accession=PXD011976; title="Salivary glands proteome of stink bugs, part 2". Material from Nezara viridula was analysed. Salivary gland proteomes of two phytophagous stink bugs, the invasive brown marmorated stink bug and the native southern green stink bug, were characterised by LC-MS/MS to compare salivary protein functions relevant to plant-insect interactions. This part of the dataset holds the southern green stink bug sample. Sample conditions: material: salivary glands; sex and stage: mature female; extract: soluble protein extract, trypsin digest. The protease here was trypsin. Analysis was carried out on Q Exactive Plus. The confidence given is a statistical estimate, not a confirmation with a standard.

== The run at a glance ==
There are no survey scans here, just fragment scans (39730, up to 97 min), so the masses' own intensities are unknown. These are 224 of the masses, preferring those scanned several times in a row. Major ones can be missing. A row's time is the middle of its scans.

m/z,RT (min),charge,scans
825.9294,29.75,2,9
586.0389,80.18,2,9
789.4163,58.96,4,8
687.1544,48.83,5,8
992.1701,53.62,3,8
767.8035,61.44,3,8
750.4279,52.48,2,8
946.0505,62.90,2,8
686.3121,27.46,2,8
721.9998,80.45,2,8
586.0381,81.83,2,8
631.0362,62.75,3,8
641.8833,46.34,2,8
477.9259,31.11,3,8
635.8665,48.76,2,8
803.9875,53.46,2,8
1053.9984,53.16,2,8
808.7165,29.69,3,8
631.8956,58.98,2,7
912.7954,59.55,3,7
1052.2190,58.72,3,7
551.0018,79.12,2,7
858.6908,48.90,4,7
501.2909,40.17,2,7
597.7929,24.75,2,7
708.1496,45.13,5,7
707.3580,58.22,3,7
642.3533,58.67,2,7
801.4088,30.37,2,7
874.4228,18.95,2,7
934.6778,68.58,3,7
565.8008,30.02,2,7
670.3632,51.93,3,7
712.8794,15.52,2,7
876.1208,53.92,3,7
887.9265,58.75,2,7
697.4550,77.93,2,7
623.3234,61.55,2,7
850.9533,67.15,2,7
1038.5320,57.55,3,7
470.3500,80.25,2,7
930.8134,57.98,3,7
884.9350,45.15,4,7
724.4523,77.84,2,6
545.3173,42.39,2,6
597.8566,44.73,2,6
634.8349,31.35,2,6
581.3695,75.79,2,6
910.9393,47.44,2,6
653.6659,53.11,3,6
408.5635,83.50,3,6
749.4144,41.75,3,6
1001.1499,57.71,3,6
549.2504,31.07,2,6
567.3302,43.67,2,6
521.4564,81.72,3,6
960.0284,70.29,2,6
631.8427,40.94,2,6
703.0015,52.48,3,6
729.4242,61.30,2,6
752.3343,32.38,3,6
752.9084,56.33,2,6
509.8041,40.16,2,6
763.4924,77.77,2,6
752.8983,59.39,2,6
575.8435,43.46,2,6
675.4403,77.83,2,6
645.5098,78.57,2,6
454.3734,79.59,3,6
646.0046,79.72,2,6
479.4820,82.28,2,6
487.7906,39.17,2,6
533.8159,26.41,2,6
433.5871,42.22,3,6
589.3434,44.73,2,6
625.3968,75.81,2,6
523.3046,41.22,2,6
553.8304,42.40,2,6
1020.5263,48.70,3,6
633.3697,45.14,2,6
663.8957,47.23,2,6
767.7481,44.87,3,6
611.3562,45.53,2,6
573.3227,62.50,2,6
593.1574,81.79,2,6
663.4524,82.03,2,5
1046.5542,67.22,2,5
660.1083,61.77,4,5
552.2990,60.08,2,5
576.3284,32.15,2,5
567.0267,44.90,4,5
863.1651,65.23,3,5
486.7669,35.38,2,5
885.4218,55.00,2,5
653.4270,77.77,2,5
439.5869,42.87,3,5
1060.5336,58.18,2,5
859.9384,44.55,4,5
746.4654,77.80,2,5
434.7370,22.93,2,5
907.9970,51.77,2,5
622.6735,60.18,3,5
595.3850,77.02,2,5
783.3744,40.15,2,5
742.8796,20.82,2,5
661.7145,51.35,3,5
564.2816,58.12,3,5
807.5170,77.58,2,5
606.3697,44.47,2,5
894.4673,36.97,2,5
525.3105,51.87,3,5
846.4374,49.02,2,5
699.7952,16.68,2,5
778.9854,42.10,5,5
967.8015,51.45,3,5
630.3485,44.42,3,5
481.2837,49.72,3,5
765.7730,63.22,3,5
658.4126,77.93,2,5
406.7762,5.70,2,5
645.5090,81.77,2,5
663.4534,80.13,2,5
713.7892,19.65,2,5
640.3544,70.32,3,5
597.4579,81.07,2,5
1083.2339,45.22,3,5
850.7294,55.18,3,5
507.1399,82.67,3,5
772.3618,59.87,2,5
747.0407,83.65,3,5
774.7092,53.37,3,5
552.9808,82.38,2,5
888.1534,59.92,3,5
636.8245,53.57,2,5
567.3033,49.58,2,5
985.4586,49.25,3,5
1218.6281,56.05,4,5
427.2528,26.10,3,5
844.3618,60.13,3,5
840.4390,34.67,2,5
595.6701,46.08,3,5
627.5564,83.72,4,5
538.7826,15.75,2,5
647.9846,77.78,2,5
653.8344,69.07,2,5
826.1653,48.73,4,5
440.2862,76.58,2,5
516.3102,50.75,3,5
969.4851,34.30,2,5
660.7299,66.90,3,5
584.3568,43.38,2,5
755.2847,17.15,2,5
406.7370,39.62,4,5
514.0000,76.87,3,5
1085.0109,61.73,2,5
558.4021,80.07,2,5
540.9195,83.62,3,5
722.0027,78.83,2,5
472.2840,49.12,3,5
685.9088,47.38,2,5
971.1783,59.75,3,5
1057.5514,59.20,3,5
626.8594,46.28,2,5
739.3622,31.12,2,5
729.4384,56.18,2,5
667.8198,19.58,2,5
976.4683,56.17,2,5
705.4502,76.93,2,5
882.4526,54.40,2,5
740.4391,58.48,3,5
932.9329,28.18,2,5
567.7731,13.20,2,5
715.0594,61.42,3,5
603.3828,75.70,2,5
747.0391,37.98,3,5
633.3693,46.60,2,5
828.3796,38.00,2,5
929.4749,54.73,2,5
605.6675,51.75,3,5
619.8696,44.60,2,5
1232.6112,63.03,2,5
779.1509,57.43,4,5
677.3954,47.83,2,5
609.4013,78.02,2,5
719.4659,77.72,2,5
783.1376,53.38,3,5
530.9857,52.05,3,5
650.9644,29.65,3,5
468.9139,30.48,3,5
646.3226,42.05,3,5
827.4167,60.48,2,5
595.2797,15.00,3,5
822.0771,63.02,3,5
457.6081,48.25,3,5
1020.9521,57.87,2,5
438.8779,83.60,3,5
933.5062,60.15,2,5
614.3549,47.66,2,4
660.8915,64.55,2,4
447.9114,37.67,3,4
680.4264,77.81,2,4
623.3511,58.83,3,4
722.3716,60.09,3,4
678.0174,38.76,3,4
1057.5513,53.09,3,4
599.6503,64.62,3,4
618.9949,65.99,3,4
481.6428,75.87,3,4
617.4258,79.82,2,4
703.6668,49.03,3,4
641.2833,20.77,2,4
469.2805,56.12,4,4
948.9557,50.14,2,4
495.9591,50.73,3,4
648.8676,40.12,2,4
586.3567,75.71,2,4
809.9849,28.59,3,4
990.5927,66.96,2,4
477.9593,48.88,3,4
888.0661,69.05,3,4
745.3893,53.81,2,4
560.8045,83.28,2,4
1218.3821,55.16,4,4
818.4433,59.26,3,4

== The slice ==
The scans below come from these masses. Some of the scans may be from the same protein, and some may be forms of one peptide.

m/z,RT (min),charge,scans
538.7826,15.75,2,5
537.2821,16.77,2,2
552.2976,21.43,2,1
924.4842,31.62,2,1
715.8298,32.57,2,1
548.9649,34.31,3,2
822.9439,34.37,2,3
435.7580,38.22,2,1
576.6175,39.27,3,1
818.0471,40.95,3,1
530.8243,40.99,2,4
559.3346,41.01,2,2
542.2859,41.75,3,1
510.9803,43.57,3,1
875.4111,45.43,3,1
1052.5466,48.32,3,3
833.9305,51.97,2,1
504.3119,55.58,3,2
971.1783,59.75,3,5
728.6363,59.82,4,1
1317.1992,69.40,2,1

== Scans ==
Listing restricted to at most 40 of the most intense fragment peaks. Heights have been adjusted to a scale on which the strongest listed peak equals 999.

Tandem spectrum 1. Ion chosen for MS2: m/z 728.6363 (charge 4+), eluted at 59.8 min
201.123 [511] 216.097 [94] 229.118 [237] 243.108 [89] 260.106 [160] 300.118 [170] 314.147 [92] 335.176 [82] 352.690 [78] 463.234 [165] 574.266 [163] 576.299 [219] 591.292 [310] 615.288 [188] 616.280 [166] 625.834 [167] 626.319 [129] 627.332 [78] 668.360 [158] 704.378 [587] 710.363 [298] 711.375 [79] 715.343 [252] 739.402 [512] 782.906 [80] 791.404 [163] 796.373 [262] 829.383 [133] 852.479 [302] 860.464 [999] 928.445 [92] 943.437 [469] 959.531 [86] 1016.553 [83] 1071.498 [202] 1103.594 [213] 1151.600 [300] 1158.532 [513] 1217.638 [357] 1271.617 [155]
Leading candidate: IPEVTQALSETVANQINSGVGVIQQGMK
Confidence in the match: very likely, 90%
Fragment matches: VT internal 201.123; NQ internal 243.108; ANQ internal 314.147; y3 335.176; y6^2 352.690; y4 463.234; y5-NH3 574.266; y5 591.292; b6 668.360; y6 704.378; b7 739.402; b8 852.479; y8 860.464; y9 959.531; y10 1016.553; y11 1103.594; b11-H2O 1151.600; y12 1217.638
Probable co-eluting peptide: DIMQQVAQLSQFDEELYK/3 at m/z 729.02, with b2 229.118; b5 616.280; b6 715.343; y6 796.373; y7 943.437; y8 1071.498; y9 1158.532; y10 1271.617

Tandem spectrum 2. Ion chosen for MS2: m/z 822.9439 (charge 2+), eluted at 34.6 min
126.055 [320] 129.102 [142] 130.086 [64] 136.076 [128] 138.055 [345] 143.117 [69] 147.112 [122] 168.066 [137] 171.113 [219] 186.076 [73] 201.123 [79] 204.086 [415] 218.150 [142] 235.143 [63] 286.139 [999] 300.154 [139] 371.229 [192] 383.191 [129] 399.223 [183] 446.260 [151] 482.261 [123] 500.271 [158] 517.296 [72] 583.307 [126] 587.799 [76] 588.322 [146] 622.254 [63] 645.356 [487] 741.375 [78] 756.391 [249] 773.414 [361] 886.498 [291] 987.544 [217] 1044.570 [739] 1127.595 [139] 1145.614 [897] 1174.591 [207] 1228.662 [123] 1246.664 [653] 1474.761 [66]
Leading candidate: VADLTTGTIQGAADLAK
Confidence in the match: near certain, 99%
Fragment matches: y1-H2O 129.102; y1-NH3 130.086; a2 143.117; y1 147.112; b2 171.113; y2-NH3 201.123; y2 218.150; b3 286.139; ADL internal 300.154; a4 371.229; b4 399.223; y4 446.260; b5-H2O 482.261; b5 500.271; y5 517.296; b6-H2O 583.307; y7 645.356; b8-H2O 741.375; y8-NH3 756.391; y8 773.414; y9 886.498; y10 987.544; y11 1044.570; y12-H2O 1127.595; y12 1145.614; y13-H2O 1228.662; y13 1246.664; y15 1474.761

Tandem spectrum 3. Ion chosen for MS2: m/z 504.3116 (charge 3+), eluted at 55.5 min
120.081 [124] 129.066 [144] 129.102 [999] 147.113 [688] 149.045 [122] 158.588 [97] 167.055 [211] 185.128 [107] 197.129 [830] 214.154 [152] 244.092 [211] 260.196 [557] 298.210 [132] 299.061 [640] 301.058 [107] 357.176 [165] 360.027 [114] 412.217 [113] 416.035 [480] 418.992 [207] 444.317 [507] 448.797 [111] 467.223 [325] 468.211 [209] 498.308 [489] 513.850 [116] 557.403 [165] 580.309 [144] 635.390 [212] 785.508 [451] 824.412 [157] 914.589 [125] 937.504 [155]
Leading candidate: QINEIKDLLAILK
Confidence in the match: near certain, 99%
Fragment matches: y1-H2O 129.102; y1 147.113; LA internal 185.128; a2 214.154; NE internal 244.092; y2 260.196; LLA internal 298.210; INE internal 357.176; b7-H2O^2 412.217; y4 444.317; y8-NH3^2 448.797; b4-H2O 467.223; b4-NH3 468.211; precursor-H2O^3 498.308; y9^2 513.850; y5 557.403; b5-H2O 580.309; y11^2 635.390; y7 785.508; b7-NH3 824.412; b8-NH3 937.504

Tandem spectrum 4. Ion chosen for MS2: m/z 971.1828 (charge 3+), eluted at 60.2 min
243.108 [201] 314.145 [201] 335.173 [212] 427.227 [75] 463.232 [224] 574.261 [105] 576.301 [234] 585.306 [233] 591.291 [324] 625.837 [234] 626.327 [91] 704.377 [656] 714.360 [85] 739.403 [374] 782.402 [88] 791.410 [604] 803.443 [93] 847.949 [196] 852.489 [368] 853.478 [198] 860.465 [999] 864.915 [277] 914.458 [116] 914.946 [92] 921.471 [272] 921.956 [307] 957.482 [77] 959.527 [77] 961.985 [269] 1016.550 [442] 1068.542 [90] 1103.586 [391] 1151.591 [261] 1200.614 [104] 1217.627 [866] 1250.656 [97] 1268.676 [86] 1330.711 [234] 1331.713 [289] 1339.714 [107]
Same neutral mass as scan 1, at another charge and at about the same time. Recurring here: scan 1's y4, y5, y6, y8, y9, y10, y11 and y12.
Leading candidate: IPEVTQALSETVANQINSGVGVIQQGMK
Confidence in the match: near certain, 99%
Fragment matches: NQ internal 243.108; ANQ internal 314.145; y3 335.173; ANQI internal 427.227; y4 463.232; y5-NH3 574.261; y5 591.291; y6 704.377; b7 739.403; y7 803.443; b8 852.489; y8 860.465; y9 959.527; y10 1016.550; b10 1068.542; y11 1103.586; b11-H2O 1151.591; y12-NH3 1200.614; y12 1217.627; b12-H2O 1250.656; b12 1268.676; y13 1330.711; y13 M+1 1331.713; b13 1339.714

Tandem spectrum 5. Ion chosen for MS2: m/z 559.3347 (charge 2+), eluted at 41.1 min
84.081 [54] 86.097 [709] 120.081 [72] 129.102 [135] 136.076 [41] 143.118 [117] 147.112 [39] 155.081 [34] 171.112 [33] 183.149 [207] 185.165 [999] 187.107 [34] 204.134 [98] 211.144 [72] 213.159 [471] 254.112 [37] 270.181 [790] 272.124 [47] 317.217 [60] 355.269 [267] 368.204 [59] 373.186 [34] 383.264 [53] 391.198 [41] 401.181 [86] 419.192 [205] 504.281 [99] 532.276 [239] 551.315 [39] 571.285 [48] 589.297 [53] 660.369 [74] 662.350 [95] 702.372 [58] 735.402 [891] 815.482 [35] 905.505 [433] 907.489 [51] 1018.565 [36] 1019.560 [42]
Leading candidate: VIGIPSSFIKG
Confidence in the match: near certain, 99%
Fragment matches: imm. K-NH3 84.081; imm. L/I 86.097; imm. F 120.081; IG-CO internal 143.118; IG internal 171.112; IP-CO internal 183.149; a2 185.165; y2-NH3 187.107; y2 204.134; IP internal 211.144; b2 213.159; PSS-H2O internal 254.112; b3 270.181; PSS internal 272.124; y3 317.217; a4 355.269; y7^2 368.204; b4 383.264; PSSF internal 419.192; PSSFI internal 532.276; y5 551.315; PSSFIK internal 660.369; y7 735.402; y9 905.505

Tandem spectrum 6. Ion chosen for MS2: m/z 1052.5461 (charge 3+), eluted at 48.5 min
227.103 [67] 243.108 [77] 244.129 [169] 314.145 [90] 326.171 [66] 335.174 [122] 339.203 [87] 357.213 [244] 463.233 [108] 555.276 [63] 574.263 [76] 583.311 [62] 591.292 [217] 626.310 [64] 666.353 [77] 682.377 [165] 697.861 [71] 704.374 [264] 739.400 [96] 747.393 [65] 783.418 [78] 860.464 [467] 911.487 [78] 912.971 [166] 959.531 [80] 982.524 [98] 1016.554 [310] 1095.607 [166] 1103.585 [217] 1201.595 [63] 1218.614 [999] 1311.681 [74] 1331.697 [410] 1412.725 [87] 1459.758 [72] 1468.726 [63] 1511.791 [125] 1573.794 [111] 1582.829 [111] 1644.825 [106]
Against scan 4, this peptide measures about 244.09 Da heavier. Shared peaks include scan 4's y3, y4, y5, y6, y8, y9, y10 and y11.
Leading candidate: DKIPEVTQALSETVANQIN[+0.9840]SGVGVIQQGMK
Confidence in the match: near certain, 99%
Fragment matches: b2-NH3 227.103; NQ internal 243.108; b2 244.129; ANQ internal 314.145; PEV internal 326.171; y3 335.174; b3-H2O 339.203; b3 357.213; y4 463.233; PEVTQ internal 555.276; y5-NH3 574.263; b5 583.311; y5 591.292; PEVTQA internal 626.310; y13^2 666.353; b6 682.377; b13-H2O^2 697.861; y6 704.374; b14-H2O^2 747.393; b7 783.418; y8 860.464; b8 911.487; b17^2 912.971; y9 959.531; b9 982.524; y10 1016.554; b10 1095.607; y11 1103.585; y12-NH3 1201.595; y12 1218.614; b12 1311.681; y13 1331.697; b13 1412.725; y14 1459.758; b14 1511.791; y15 1573.794; b15 1582.829; y16 1644.825

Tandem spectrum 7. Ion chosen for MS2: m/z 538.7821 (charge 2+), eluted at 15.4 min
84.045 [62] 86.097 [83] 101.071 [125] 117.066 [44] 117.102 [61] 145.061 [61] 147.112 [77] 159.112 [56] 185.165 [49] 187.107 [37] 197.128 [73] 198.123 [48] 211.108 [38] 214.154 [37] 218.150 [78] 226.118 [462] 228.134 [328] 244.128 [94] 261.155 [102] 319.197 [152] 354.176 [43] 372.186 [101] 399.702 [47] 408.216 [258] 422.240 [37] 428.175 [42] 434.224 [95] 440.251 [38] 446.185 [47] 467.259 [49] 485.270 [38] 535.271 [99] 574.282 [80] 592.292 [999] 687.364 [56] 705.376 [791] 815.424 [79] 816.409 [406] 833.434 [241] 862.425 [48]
Leading candidate: GSVQLGTDTAK
Confidence in the match: near certain, 99%
Fragment matches: imm. Q-NH3 84.045; imm. L/I 86.097; imm. Q 101.071; a2 117.066; b2 145.061; y1 147.112; SV-CO internal 159.112; SV internal 187.107; y2 218.150; b3-H2O 226.118; VQ internal 228.134; b3 244.128; y3 319.197; b4-H2O 354.176; b4 372.186; y8-H2O^2 408.216; y4 434.224; b5-H2O 467.259; b5 485.270; y5 535.271; y6-H2O 574.282; y6 592.292; y7-H2O 687.364; y7 705.376; y8-H2O 815.424; y8-NH3 816.409; y8 833.434

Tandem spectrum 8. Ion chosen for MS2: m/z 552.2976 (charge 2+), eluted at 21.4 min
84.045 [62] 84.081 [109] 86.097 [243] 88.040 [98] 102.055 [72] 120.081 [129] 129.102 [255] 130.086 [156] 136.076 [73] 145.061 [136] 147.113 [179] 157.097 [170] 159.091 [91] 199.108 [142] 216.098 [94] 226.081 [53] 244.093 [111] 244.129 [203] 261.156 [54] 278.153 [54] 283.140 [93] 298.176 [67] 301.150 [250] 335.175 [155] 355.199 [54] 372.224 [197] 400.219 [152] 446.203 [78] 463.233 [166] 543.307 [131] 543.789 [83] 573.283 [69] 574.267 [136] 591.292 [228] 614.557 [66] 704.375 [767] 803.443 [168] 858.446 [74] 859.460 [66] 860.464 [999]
Relative to scan 1, the neutral mass is about 1807.94 Da lighter. Recurring here: that scan's y3, y4, y5, y6 and y8.
Leading candidate: SGVGVIQQGMK
Confidence in the match: near certain, 99%
Fragment matches: imm. Q-NH3 84.045; imm. K-NH3 84.081; imm. L/I 86.097; y1-H2O 129.102; y1-NH3 130.086; b2 145.061; y1 147.113; GV internal 157.097; b3 244.129; y2 278.153; b4-H2O 283.140; b4 301.150; y3 335.175; a5 372.224; b5 400.219; y4-NH3 446.203; y4 463.233; y5-NH3 574.267; y5 591.292; y6 704.375; y7 803.443; y8 860.464

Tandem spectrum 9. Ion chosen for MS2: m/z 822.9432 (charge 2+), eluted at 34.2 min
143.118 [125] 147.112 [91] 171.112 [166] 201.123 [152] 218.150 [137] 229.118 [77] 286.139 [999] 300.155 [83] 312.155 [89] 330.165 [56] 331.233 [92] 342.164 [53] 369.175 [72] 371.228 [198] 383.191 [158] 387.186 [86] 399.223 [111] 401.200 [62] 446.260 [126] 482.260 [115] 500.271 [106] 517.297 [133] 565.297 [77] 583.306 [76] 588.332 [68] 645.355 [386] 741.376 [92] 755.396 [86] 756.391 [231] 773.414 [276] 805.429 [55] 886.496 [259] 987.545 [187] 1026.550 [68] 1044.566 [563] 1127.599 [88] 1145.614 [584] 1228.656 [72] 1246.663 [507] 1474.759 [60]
The same precursor as scan 2 and at about the same time. The peaks in common include that scan's y7, y8, y9, y10, y11, y12, y13 and y15.
Leading candidate: VADLTTGTIQGAADLAK
Confidence in the match: near certain, 99%
Fragment matches: a2 143.118; y1 147.112; b2 171.112; y2-NH3 201.123; y2 218.150; DL internal 229.118; b3 286.139; ADL internal 300.155; DLT-H2O internal 312.155; DLT internal 330.165; y3 331.233; a4 371.228; b4 399.223; ADLT internal 401.200; y4 446.260; b5-H2O 482.260; b5 500.271; y5 517.297; b6-H2O 583.306; y6 588.332; y7 645.355; b8-H2O 741.376; y8-H2O 755.396; y8-NH3 756.391; y8 773.414; y9 886.496; y10 987.545; y11-H2O 1026.550; y11 1044.566; y12-H2O 1127.599; y12 1145.614; y13-H2O 1228.656; y13 1246.663; y15 1474.759

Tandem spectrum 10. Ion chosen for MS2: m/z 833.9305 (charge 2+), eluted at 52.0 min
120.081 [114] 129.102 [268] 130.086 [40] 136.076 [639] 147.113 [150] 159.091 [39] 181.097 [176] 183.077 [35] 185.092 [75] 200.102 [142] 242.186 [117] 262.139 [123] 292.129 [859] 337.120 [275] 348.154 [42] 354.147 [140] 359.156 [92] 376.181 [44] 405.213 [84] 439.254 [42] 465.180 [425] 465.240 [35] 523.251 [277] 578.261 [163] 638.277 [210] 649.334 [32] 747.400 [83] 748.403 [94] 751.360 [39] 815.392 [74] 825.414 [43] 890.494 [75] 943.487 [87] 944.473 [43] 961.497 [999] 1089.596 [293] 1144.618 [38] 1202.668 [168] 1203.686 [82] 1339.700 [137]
Leading candidate: [+42.0106]-MYQLKPLIDFNDK
Confidence in the match: near certain, 99%
Fragment matches: imm. F 120.081; y1-H2O 129.102; y1-NH3 130.086; imm. Y 136.076; y1 147.113; LK internal 242.186; y2 262.139; YQ internal 292.129; b2 337.120; y3-NH3 359.156; y3 376.181; YQL internal 405.213; PLID internal 439.254; b3 465.180; y4 523.251; b4 578.261; y5 638.277; y12^2 747.400; y6 751.360; precursor-NH3^2 825.414; y8-H2O 943.487; y8-NH3 944.473; y8 961.497; y9 1089.596; b9 1144.618; y10 1202.668

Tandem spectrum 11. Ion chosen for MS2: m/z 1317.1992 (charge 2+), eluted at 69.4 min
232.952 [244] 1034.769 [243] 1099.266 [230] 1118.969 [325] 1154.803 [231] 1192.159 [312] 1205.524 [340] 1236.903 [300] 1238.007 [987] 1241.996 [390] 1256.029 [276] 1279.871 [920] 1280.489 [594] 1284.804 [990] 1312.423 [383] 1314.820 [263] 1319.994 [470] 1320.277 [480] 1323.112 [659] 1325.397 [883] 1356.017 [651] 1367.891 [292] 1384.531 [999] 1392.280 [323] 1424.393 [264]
Leading candidate: none found

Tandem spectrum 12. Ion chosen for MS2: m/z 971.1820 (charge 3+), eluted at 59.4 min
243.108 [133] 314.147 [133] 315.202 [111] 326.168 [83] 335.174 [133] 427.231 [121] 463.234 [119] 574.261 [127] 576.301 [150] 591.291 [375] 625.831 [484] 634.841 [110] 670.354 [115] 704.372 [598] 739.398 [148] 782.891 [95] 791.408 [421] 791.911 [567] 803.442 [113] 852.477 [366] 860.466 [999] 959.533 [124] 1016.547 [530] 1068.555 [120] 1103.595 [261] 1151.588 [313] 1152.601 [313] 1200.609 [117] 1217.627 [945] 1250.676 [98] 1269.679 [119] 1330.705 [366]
Same precursor as scan 4. Recurring here: that scan's y6, y7, y8, y9, y10, y11, y12 and y13.
Leading candidate: IPEVTQALSETVANQINSGVGVIQQGMK
Confidence in the match: near certain, 99%
Fragment matches: NQ internal 243.108; ANQ internal 314.147; PEV internal 326.168; y3 335.174; ANQI internal 427.231; y4 463.234; y5-NH3 574.261; y5 591.291; y6 704.372; b7 739.398; y7 803.442; b8 852.477; y8 860.466; y9 959.533; y10 1016.547; b10 1068.555; y11 1103.595; b11-H2O 1151.588; b11-H2O M+1 1152.601; y12-NH3 1200.609; y12 1217.627; y13 1330.705

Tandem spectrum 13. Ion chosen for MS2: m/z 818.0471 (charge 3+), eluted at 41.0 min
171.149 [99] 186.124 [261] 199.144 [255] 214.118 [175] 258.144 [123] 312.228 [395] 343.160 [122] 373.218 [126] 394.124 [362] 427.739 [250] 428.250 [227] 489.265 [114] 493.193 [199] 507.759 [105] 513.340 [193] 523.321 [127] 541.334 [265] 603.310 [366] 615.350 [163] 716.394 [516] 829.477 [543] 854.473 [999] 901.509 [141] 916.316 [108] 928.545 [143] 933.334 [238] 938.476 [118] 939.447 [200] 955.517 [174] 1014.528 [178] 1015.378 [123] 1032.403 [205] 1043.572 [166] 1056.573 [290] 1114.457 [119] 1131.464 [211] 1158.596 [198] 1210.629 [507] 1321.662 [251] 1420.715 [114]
Leading candidate: NVNSDC[+57.0215]NEVVYDDVILNNVEK
Confidence in the match: near certain, 99%
Fragment matches: VV-CO internal 171.149; a2 186.124; VV internal 199.144; b2 214.118; y2-H2O 258.144; NEV internal 343.160; YDD internal 394.124; y4 489.265; VYDD internal 493.193; y5 603.310; y6 716.394; y7 829.477; b8-NH3 916.316; y8 928.545; b8 933.334; b9-NH3 1015.378; b9 1032.403; y9 1043.572; b10 1131.464; y10 1158.596; y11 1321.662

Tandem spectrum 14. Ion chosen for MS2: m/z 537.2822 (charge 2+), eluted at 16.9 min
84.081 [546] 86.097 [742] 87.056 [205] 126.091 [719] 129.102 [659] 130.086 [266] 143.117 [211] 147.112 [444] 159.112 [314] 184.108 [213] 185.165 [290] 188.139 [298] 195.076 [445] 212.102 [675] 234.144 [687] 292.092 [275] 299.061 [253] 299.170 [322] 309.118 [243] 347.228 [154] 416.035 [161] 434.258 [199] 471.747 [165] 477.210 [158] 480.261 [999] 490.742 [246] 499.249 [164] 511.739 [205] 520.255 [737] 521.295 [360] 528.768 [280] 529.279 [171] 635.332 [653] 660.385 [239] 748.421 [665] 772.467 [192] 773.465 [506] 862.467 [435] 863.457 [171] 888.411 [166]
Leading candidate: NPNLNSSLSK
Confidence in the match: near certain, 99%
Fragment matches: imm. K-NH3 84.081; imm. L/I 86.097; a1 87.056; y1-H2O 129.102; y1-NH3 130.086; y1 147.112; a2 184.108; b2-NH3 195.076; b2 212.102; y2 234.144; b3-NH3 309.118; y3 347.228; y4 434.258; y9-NH3^2 471.747; y9^2 480.261; y5 521.295; precursor-NH3^2 528.768; y6 635.332; y7 748.421; y8 862.467

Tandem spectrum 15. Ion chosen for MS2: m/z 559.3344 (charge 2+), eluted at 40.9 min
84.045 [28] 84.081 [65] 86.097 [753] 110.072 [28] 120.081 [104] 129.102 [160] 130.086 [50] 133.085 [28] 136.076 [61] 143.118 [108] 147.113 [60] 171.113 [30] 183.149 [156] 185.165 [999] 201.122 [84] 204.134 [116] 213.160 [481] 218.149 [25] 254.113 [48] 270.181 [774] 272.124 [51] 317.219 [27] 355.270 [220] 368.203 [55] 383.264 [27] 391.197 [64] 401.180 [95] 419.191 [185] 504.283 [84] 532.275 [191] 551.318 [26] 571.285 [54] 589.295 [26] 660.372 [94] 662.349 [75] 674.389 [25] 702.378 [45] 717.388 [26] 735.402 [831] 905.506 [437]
The same precursor as scan 5 and at about the same time. Recurring here: scan 5's b3, b4, y2, y3, y5, y7, y7^2 and y9.
Leading candidate: VIGIPSSFIKG
Confidence in the match: near certain, 99%
Fragment matches: imm. K-NH3 84.081; imm. L/I 86.097; imm. F 120.081; IG-CO internal 143.118; IG internal 171.113; a2 185.165; y2 204.134; b2 213.160; PSS-H2O internal 254.113; b3 270.181; PSS internal 272.124; y3 317.219; a4 355.270; y7^2 368.203; b4 383.264; PSSF internal 419.191; PSSFI internal 532.275; y5 551.318; PSSFIK internal 660.372; y7-H2O 717.388; y7 735.402; y9 905.506

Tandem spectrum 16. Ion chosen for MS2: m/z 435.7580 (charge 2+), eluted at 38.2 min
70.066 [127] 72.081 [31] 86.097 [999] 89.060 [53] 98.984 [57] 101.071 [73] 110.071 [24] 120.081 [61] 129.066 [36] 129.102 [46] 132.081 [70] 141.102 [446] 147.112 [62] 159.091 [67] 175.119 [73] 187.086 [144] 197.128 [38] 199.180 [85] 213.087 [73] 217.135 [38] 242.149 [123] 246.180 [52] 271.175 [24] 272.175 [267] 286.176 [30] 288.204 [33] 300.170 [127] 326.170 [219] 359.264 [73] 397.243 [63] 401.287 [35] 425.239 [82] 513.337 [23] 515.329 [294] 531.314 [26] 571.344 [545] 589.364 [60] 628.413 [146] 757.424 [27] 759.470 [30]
Leading candidate: LWPDLVK
Confidence in the match: near certain, 98%
Fragment matches: imm. P 70.066; imm. V 72.081; imm. L/I 86.097; y1-H2O 129.102; y1 147.112; imm. W 159.091; PD internal 213.087; y2 246.180; a2 272.175; y5^2 286.176; b2 300.170; PDL internal 326.170; y3 359.264; PDLV internal 425.239; y5 571.344; y6 757.424

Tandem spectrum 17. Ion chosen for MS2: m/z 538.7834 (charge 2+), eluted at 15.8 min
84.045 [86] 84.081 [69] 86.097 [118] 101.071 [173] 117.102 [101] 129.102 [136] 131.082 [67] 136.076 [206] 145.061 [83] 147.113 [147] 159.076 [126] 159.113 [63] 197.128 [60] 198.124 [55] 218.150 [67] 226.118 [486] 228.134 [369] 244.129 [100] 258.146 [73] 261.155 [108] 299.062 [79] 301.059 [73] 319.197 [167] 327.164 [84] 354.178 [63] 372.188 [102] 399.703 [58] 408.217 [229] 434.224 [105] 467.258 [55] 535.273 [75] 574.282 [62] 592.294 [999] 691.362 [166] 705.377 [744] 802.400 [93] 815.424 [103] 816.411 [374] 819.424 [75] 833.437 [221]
Same precursor as scan 7 and at about the same time. Recurring here: scan 7's y1, y2, y3, y4, y5, y6, y7 and y8.
Leading candidate: GSVQLGTDTAK
Confidence in the match: near certain, 99%
Fragment matches: imm. Q-NH3 84.045; imm. K-NH3 84.081; imm. L/I 86.097; imm. Q 101.071; y1-H2O 129.102; GT-CO internal 131.082; b2 145.061; y1 147.113; GT internal 159.076; y2 218.150; b3-H2O 226.118; VQ internal 228.134; b3 244.129; y3 319.197; b4-H2O 354.178; b4 372.188; y8-H2O^2 408.217; y4 434.224; b5-H2O 467.258; y5 535.273; y6-H2O 574.282; y6 592.294; y7 705.377; y8-H2O 815.424; y8-NH3 816.411; y8 833.437

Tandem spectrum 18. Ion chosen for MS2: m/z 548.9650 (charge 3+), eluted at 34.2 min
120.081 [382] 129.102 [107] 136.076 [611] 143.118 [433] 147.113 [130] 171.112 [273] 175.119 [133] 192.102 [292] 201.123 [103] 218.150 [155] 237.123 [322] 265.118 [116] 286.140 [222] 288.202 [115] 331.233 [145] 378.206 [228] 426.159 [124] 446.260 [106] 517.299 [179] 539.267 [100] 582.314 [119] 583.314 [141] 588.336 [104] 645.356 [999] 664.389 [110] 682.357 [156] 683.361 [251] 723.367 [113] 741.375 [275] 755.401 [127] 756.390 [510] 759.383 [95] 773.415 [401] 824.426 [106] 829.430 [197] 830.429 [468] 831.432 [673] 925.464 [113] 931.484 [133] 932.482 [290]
Same neutral mass as scan 2, in a different charge state and at about the same time. The peaks in common include that scan's b2, b3, y1, y2, y4, y5, y7 and y8.
Leading candidate: VADLTTGTIQGAADLAK
Confidence in the match: near certain, 99%
Fragment matches: y1-H2O 129.102; a2 143.118; y1 147.113; b2 171.112; y2-NH3 201.123; y2 218.150; b3 286.140; y3 331.233; y8-H2O^2 378.206; y4 446.260; y5 517.299; b6-H2O 583.314; y6 588.336; y7 645.356; b8-H2O 741.375; y8-H2O 755.401; y8-NH3 756.390; b8 759.383; y8 773.415

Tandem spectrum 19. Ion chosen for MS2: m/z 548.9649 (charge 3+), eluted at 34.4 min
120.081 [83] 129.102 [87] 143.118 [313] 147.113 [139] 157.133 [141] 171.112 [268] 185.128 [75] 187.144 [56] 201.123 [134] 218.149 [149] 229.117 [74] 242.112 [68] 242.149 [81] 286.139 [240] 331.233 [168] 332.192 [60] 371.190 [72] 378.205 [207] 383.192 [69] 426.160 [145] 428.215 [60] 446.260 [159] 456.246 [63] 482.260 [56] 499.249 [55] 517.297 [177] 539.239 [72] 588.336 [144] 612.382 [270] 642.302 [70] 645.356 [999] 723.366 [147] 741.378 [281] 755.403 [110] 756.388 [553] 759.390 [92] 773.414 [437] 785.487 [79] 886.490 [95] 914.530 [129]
The same precursor as scan 18 and at about the same time. The peaks in common include scan 18's y1, y2, y3, y4, y5, y6, y7 and y8.
Leading candidate: VADLTTGTIQGAADLAK
Confidence in the match: near certain, 99%
Fragment matches: y1-H2O 129.102; a2 143.118; y1 147.113; LA-CO internal 157.133; b2 171.112; LA internal 185.128; y2-NH3 201.123; y2 218.149; DL internal 229.117; IQ internal 242.149; b3 286.139; y3 331.233; AADL internal 371.190; y8-H2O^2 378.205; y4 446.260; b5-H2O 482.260; y5 517.297; y6 588.336; y7 645.356; b8-H2O 741.378; y8-H2O 755.403; y8-NH3 756.388; b8 759.390; y8 773.414; y9 886.490

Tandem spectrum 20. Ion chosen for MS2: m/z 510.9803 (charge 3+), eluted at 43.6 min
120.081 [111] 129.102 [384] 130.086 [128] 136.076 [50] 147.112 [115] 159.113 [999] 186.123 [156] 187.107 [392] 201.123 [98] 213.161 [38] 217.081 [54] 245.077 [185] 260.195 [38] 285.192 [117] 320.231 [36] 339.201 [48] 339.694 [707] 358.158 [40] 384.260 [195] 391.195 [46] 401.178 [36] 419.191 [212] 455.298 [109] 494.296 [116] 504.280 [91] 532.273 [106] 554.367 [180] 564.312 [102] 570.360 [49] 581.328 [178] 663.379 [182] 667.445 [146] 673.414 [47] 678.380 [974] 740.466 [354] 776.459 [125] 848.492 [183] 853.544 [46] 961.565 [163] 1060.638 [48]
Leading candidate: SVVGKVIGIPSSFIK
Confidence in the match: near certain, 99%
Fragment matches: imm. F 120.081; y1-H2O 129.102; y1-NH3 130.086; y1 147.112; a2 159.113; GK internal 186.123; b2 187.107; VI internal 213.161; y2 260.195; VGK internal 285.192; y6^2 339.694; VVGK internal 384.260; PSSF internal 419.191; y4 494.296; PSSFI internal 532.273; b6 570.360; y5 581.328; y6 678.380; b8 740.466; y8 848.492; b9 853.544; y9 961.565; y10 1060.638

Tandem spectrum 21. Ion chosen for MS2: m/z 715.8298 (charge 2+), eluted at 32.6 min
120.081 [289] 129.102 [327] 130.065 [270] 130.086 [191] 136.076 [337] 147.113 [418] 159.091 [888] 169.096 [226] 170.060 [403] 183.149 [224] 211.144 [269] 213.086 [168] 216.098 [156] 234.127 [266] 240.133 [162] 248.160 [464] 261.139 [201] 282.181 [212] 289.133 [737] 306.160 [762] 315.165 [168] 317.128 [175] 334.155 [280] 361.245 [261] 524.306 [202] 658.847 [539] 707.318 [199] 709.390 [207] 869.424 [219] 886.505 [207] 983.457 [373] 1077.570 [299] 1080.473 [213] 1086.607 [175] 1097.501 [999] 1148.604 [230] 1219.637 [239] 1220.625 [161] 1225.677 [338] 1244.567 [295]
Leading candidate: WFNNC[+57.0215]NAYLTK
Confidence in the match: near certain, 99%
Fragment matches: imm. F 120.081; y1-H2O 129.102; y1-NH3 130.086; imm. Y 136.076; y1 147.113; imm. W 159.091; y2 248.160; a2 306.160; b2 334.155; y3 361.245; y4 524.306; precursor-NH3^2 707.318; y6 709.390; y7 869.424; y8 983.457; y9-NH3 1080.473; y9 1097.501; y10 1244.567

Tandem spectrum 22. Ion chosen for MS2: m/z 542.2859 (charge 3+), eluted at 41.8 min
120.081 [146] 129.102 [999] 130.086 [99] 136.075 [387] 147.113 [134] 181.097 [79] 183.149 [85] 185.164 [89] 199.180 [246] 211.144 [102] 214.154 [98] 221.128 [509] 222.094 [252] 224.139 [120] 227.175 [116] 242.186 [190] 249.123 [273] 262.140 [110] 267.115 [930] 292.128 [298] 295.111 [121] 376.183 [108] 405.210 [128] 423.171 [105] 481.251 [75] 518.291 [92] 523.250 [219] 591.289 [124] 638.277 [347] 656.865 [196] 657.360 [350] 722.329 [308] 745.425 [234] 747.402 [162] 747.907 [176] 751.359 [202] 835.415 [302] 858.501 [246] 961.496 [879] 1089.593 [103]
Compared with scan 10, this peptide measures about 42.01 Da lighter. Shared peaks include scan 10's y2, y3, y4, y5, y6, y8, y9 and y12^2. Shifted by that mass: scan 10's b2 to 295.111, b3 to 423.171.
Leading candidate: MYQLKPLIDFNDK
Confidence in the match: near certain, 99%
Fragment matches: imm. F 120.081; y1-H2O 129.102; y1-NH3 130.086; imm. Y 136.075; y1 147.113; PL-CO internal 183.149; LI-CO internal 199.180; PL internal 211.144; LI internal 227.175; LK internal 242.186; y2 262.140; a2 267.115; YQ internal 292.128; b2 295.111; y3 376.183; YQL internal 405.210; b3 423.171; y8^2 481.251; y4 523.250; y5 638.277; y11-H2O^2 656.865; y11-NH3^2 657.360; y12^2 747.402; y12^2 M+1 747.907; y6 751.359; y8 961.496; y9 1089.593

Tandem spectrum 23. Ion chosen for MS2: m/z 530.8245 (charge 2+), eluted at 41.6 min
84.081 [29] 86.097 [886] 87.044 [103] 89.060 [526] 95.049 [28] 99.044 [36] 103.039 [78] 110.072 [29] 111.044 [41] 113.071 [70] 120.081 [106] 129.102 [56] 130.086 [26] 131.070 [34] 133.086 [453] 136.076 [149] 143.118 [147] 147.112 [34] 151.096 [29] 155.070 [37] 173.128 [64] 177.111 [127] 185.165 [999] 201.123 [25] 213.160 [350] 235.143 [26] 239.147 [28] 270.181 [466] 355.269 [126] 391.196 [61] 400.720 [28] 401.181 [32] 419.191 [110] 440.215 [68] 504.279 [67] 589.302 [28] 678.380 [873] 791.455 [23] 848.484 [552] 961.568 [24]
Compared with scan 15, the neutral mass is about 57.02 Da lighter. Shared peaks include scan 15's b2 and b3. Shifted by that mass: scan 15's y2 to 147.112 (y1 here), y7 to 678.380 (y6 here), y9 to 848.484 (y8 here).
Leading candidate: VIGIPSSFIK
Confidence in the match: near certain, 99%
Fragment matches: imm. K-NH3 84.081; imm. L/I 86.097; imm. F 120.081; y1-H2O 129.102; y1-NH3 130.086; y1 147.112; a2 185.165; b2 213.160; b3 270.181; PSSF internal 419.191; y6 678.380; y8 848.484; y9 961.568

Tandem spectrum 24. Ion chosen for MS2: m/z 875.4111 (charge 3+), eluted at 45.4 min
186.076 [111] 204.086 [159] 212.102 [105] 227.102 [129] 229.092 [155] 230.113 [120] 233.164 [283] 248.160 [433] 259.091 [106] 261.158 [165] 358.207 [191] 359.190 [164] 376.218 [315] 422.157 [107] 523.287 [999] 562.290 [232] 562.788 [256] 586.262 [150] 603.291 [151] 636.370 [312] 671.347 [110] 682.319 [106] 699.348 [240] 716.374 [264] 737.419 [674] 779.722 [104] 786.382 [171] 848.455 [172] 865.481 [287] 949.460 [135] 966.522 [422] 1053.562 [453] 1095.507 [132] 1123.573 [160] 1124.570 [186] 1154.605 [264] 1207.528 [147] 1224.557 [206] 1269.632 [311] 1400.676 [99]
Leading candidate: FLNNNLSYEEMDTSTQTIFQTK
Confidence in the match: near certain, 99%
Fragment matches: TQ-H2O internal 212.102; NN internal 229.092; TQ internal 230.113; a2 233.164; y2 248.160; EE internal 259.091; b2 261.158; y3-H2O 358.207; y3-NH3 359.190; y3 376.218; YEE internal 422.157; y4 523.287; b5-NH3 586.262; b5 603.291; y5 636.370; b6-NH3 699.348; b6 716.374; y6 737.419; b7-NH3 786.382; y7-NH3 848.455; y7 865.481; y8 966.522; y9 1053.562; b9 1095.507; y10 1154.605; b10-NH3 1207.528; b10 1224.557; y11 1269.632; y12 1400.676

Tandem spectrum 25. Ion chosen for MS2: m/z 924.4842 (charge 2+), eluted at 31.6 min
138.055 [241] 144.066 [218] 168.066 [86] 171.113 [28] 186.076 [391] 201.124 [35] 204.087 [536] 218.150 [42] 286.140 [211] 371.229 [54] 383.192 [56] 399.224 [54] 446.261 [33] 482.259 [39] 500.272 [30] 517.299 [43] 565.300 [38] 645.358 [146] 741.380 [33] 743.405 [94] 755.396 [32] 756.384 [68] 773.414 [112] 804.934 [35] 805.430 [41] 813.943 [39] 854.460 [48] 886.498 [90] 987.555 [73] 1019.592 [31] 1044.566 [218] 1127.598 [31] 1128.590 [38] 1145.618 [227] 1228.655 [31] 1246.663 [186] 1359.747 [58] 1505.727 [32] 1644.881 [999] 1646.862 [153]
Leading candidate: VADLTTGTIQGAADLAK with O-linked sugar of composition HexNAc1 (+203.079 Da); the site is not settled
Confidence in the match: very likely, 90%
Fragment matches: HexNAc fragment oxonium 138.055; HexNAc fragment oxonium 144.066; HexNAc-2H2O oxonium 168.066; b2 171.113; HexNAc-H2O oxonium 186.076; y2-NH3 201.124; HexNAc oxonium 204.087; y2 218.150; b3 286.140; a4 371.229; b4 399.224; y4 446.261; b5-H2O 482.259; b5 500.272; y5 517.299; y7 645.358; b8-H2O 741.380; y8-NH3 756.384; y8 773.414; b9-H2O 854.460; y9 886.498; y10 987.555; y11 1044.566; y12-H2O 1127.598; b12 1128.590; y12 1145.618; y13-H2O 1228.655; y13 1246.663; y14 1359.747; Y0 1644.881

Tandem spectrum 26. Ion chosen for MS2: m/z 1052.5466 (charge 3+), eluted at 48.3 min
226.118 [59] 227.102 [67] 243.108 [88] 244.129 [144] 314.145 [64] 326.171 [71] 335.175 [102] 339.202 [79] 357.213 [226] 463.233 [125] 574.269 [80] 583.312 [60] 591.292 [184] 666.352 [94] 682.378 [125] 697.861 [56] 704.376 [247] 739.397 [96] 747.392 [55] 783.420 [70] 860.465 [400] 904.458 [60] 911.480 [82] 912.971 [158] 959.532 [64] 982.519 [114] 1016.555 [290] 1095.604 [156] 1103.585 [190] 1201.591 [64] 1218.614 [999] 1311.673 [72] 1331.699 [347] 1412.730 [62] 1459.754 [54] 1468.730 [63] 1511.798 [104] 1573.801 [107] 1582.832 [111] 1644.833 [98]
Same precursor as scan 6 and at about the same time. Recurring here: that scan's y10, y11, y12, y13, y13^2, y14, y15 and y16.
Leading candidate: DKIPEVTQALSETVANQIN[+0.9840]SGVGVIQQGMK
Confidence in the match: near certain, 99%
Fragment matches: b2-H2O 226.118; b2-NH3 227.102; NQ internal 243.108; b2 244.129; ANQ internal 314.145; PEV internal 326.171; y3 335.175; b3-H2O 339.202; b3 357.213; y4 463.233; y5-NH3 574.269; b5 583.312; y5 591.292; y13^2 666.352; b6 682.378; b13-H2O^2 697.861; y6 704.376; b14-H2O^2 747.392; b7 783.420; y8 860.465; b17-NH3^2 904.458; b8 911.480; b17^2 912.971; y9 959.532; b9 982.519; y10 1016.555; b10 1095.604; y11 1103.585; y12-NH3 1201.591; y12 1218.614; b12 1311.673; y13 1331.699; b13 1412.730; y14 1459.754; b14 1511.798; y15 1573.801; b15 1582.832; y16 1644.833

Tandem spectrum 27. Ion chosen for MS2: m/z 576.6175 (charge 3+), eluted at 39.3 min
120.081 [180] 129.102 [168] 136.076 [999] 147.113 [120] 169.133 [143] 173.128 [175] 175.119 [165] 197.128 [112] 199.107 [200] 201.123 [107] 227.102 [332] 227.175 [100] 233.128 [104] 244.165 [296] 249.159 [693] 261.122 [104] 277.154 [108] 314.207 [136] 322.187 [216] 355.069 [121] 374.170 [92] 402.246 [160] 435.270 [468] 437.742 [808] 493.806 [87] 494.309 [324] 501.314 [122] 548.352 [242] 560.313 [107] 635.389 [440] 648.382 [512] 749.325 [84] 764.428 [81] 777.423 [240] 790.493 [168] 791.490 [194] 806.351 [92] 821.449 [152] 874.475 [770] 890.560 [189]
Leading candidate: VSDHFYGTGESLLFR
Confidence in the match: near certain, 99%
Fragment matches: imm. F 120.081; imm. Y 136.076; y1 175.119; SLL internal 314.207; y2 322.187; y3 435.270; y4 548.352; y5 635.389; b6 749.325; y6 764.428; b7 806.351; y7 821.449

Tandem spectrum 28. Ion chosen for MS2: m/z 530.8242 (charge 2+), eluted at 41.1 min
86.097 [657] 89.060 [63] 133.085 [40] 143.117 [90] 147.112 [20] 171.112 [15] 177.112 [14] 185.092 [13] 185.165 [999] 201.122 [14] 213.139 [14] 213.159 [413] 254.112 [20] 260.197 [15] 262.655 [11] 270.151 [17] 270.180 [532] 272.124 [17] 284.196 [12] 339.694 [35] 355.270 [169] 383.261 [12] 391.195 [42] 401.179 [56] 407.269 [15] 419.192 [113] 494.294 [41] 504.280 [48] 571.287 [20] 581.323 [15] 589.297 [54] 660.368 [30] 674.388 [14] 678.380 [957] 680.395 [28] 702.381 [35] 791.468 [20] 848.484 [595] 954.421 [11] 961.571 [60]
The same precursor as scan 23. The peaks in common include that scan's b2, b3, y1, y6, y8 and y9.
Leading candidate: VIGIPSSFIK
Confidence in the match: near certain, 99%
Fragment matches: imm. L/I 86.097; IG-CO internal 143.117; y1 147.112; IG internal 171.112; PS internal 185.092; a2 185.165; b2 213.159; PSS-H2O internal 254.112; y2 260.197; b3 270.180; PSS internal 272.124; IGI internal 284.196; y6^2 339.694; a4 355.270; b4 383.261; y3 407.269; PSSF internal 419.192; y4 494.294; y5 581.323; y6-H2O 660.368; y6 678.380; y7 791.468; y8 848.484; y9 961.571

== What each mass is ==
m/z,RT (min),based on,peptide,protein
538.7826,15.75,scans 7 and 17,GSVQLGTDTAK,Neuropeptide (A0A9P0MZJ6)
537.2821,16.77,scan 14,NPNLNSSLSK,Aminoacyl tRNA synthase complex-interacting multifunctional protein 2 (A0A9P0HL08)
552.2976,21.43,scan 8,SGVGVIQQGMK,Neuropeptide (A0A9P0MZJ6)
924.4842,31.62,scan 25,"VADLTTGTIQGAADLAK, carrying O-linked sugar of composition HexNAc1 (+203.079 Da) at an undetermined site",Neuropeptide (A0A9P0MZJ6)
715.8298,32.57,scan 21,WFNNC[+57.0215]NAYLTK,Aminoacyl tRNA synthase complex-interacting multifunctional protein 2 (A0A9P0HL08)
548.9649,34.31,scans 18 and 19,VADLTTGTIQGAADLAK,Neuropeptide (A0A9P0MZJ6)
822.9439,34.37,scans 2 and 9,VADLTTGTIQGAADLAK,Neuropeptide (A0A9P0MZJ6)
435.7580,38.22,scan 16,LWPDLVK,Aminoacyl tRNA synthase complex-interacting multifunctional protein 2 (A0A9P0HL08)
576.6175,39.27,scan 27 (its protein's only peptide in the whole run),VSDHFYGTGESLLFR,Oxidation resistance protein 1 (A0A9P0HLG2) (rests on one peptide)
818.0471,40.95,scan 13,NVNSDC[+57.0215]NEVVYDDVILNNVEK,Aminoacyl tRNA synthase complex-interacting multifunctional protein 2 (A0A9P0HL08)
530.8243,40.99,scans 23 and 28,VIGIPSSFIK,Neuropeptide (A0A9P0MZJ6)
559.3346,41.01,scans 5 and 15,VIGIPSSFIKG,Neuropeptide (A0A9P0MZJ6)
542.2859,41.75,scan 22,MYQLKPLIDFNDK,Aminoacyl tRNA synthase complex-interacting multifunctional protein 2 (A0A9P0HL08)
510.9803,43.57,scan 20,SVVGKVIGIPSSFIK,Neuropeptide (A0A9P0MZJ6)
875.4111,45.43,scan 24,FLNNNLSYEEMDTSTQTIFQTK,Aminoacyl tRNA synthase complex-interacting multifunctional protein 2 (A0A9P0HL08)
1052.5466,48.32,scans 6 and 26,DKIPEVTQALSETVANQIN[+0.9840]SGVGVIQQGMK,Neuropeptide (A0A9P0MZJ6)
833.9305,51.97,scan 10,[+42.0106]-MYQLKPLIDFNDK,Aminoacyl tRNA synthase complex-interacting multifunctional protein 2 (A0A9P0HL08)
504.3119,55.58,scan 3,QINEIKDLLAILK,Aminoacyl tRNA synthase complex-interacting multifunctional protein 2 (A0A9P0HL08)
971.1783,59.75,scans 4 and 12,IPEVTQALSETVANQINSGVGVIQQGMK,Neuropeptide (A0A9P0MZJ6)
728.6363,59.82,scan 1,IPEVTQALSETVANQINSGVGVIQQGMK,Neuropeptide (A0A9P0MZJ6)
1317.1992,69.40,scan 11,unassigned,-

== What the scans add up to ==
- Scans 1, 2, 4, 5, 6, 7, 8, 9, 12, 15, 17, 18, 19, 20, 23, 25, 26 and 28: 8 peptides of Neuropeptide (NEZAVI_LOCUS15768, A0A9P0MZJ6). These scans cover residues 266-295 and 359-402 of its 402 residues.
- Scans 3, 10, 13, 14, 16, 21, 22 and 24: 7 peptides of Aminoacyl tRNA synthase complex-interacting multifunctional protein 2 (NEZAVI_LOCUS12469, A0A9P0HL08). These scans cover residues 1-13, 30-50, 58-70, 123-129, 199-220 and 274-294 of its 296 residues.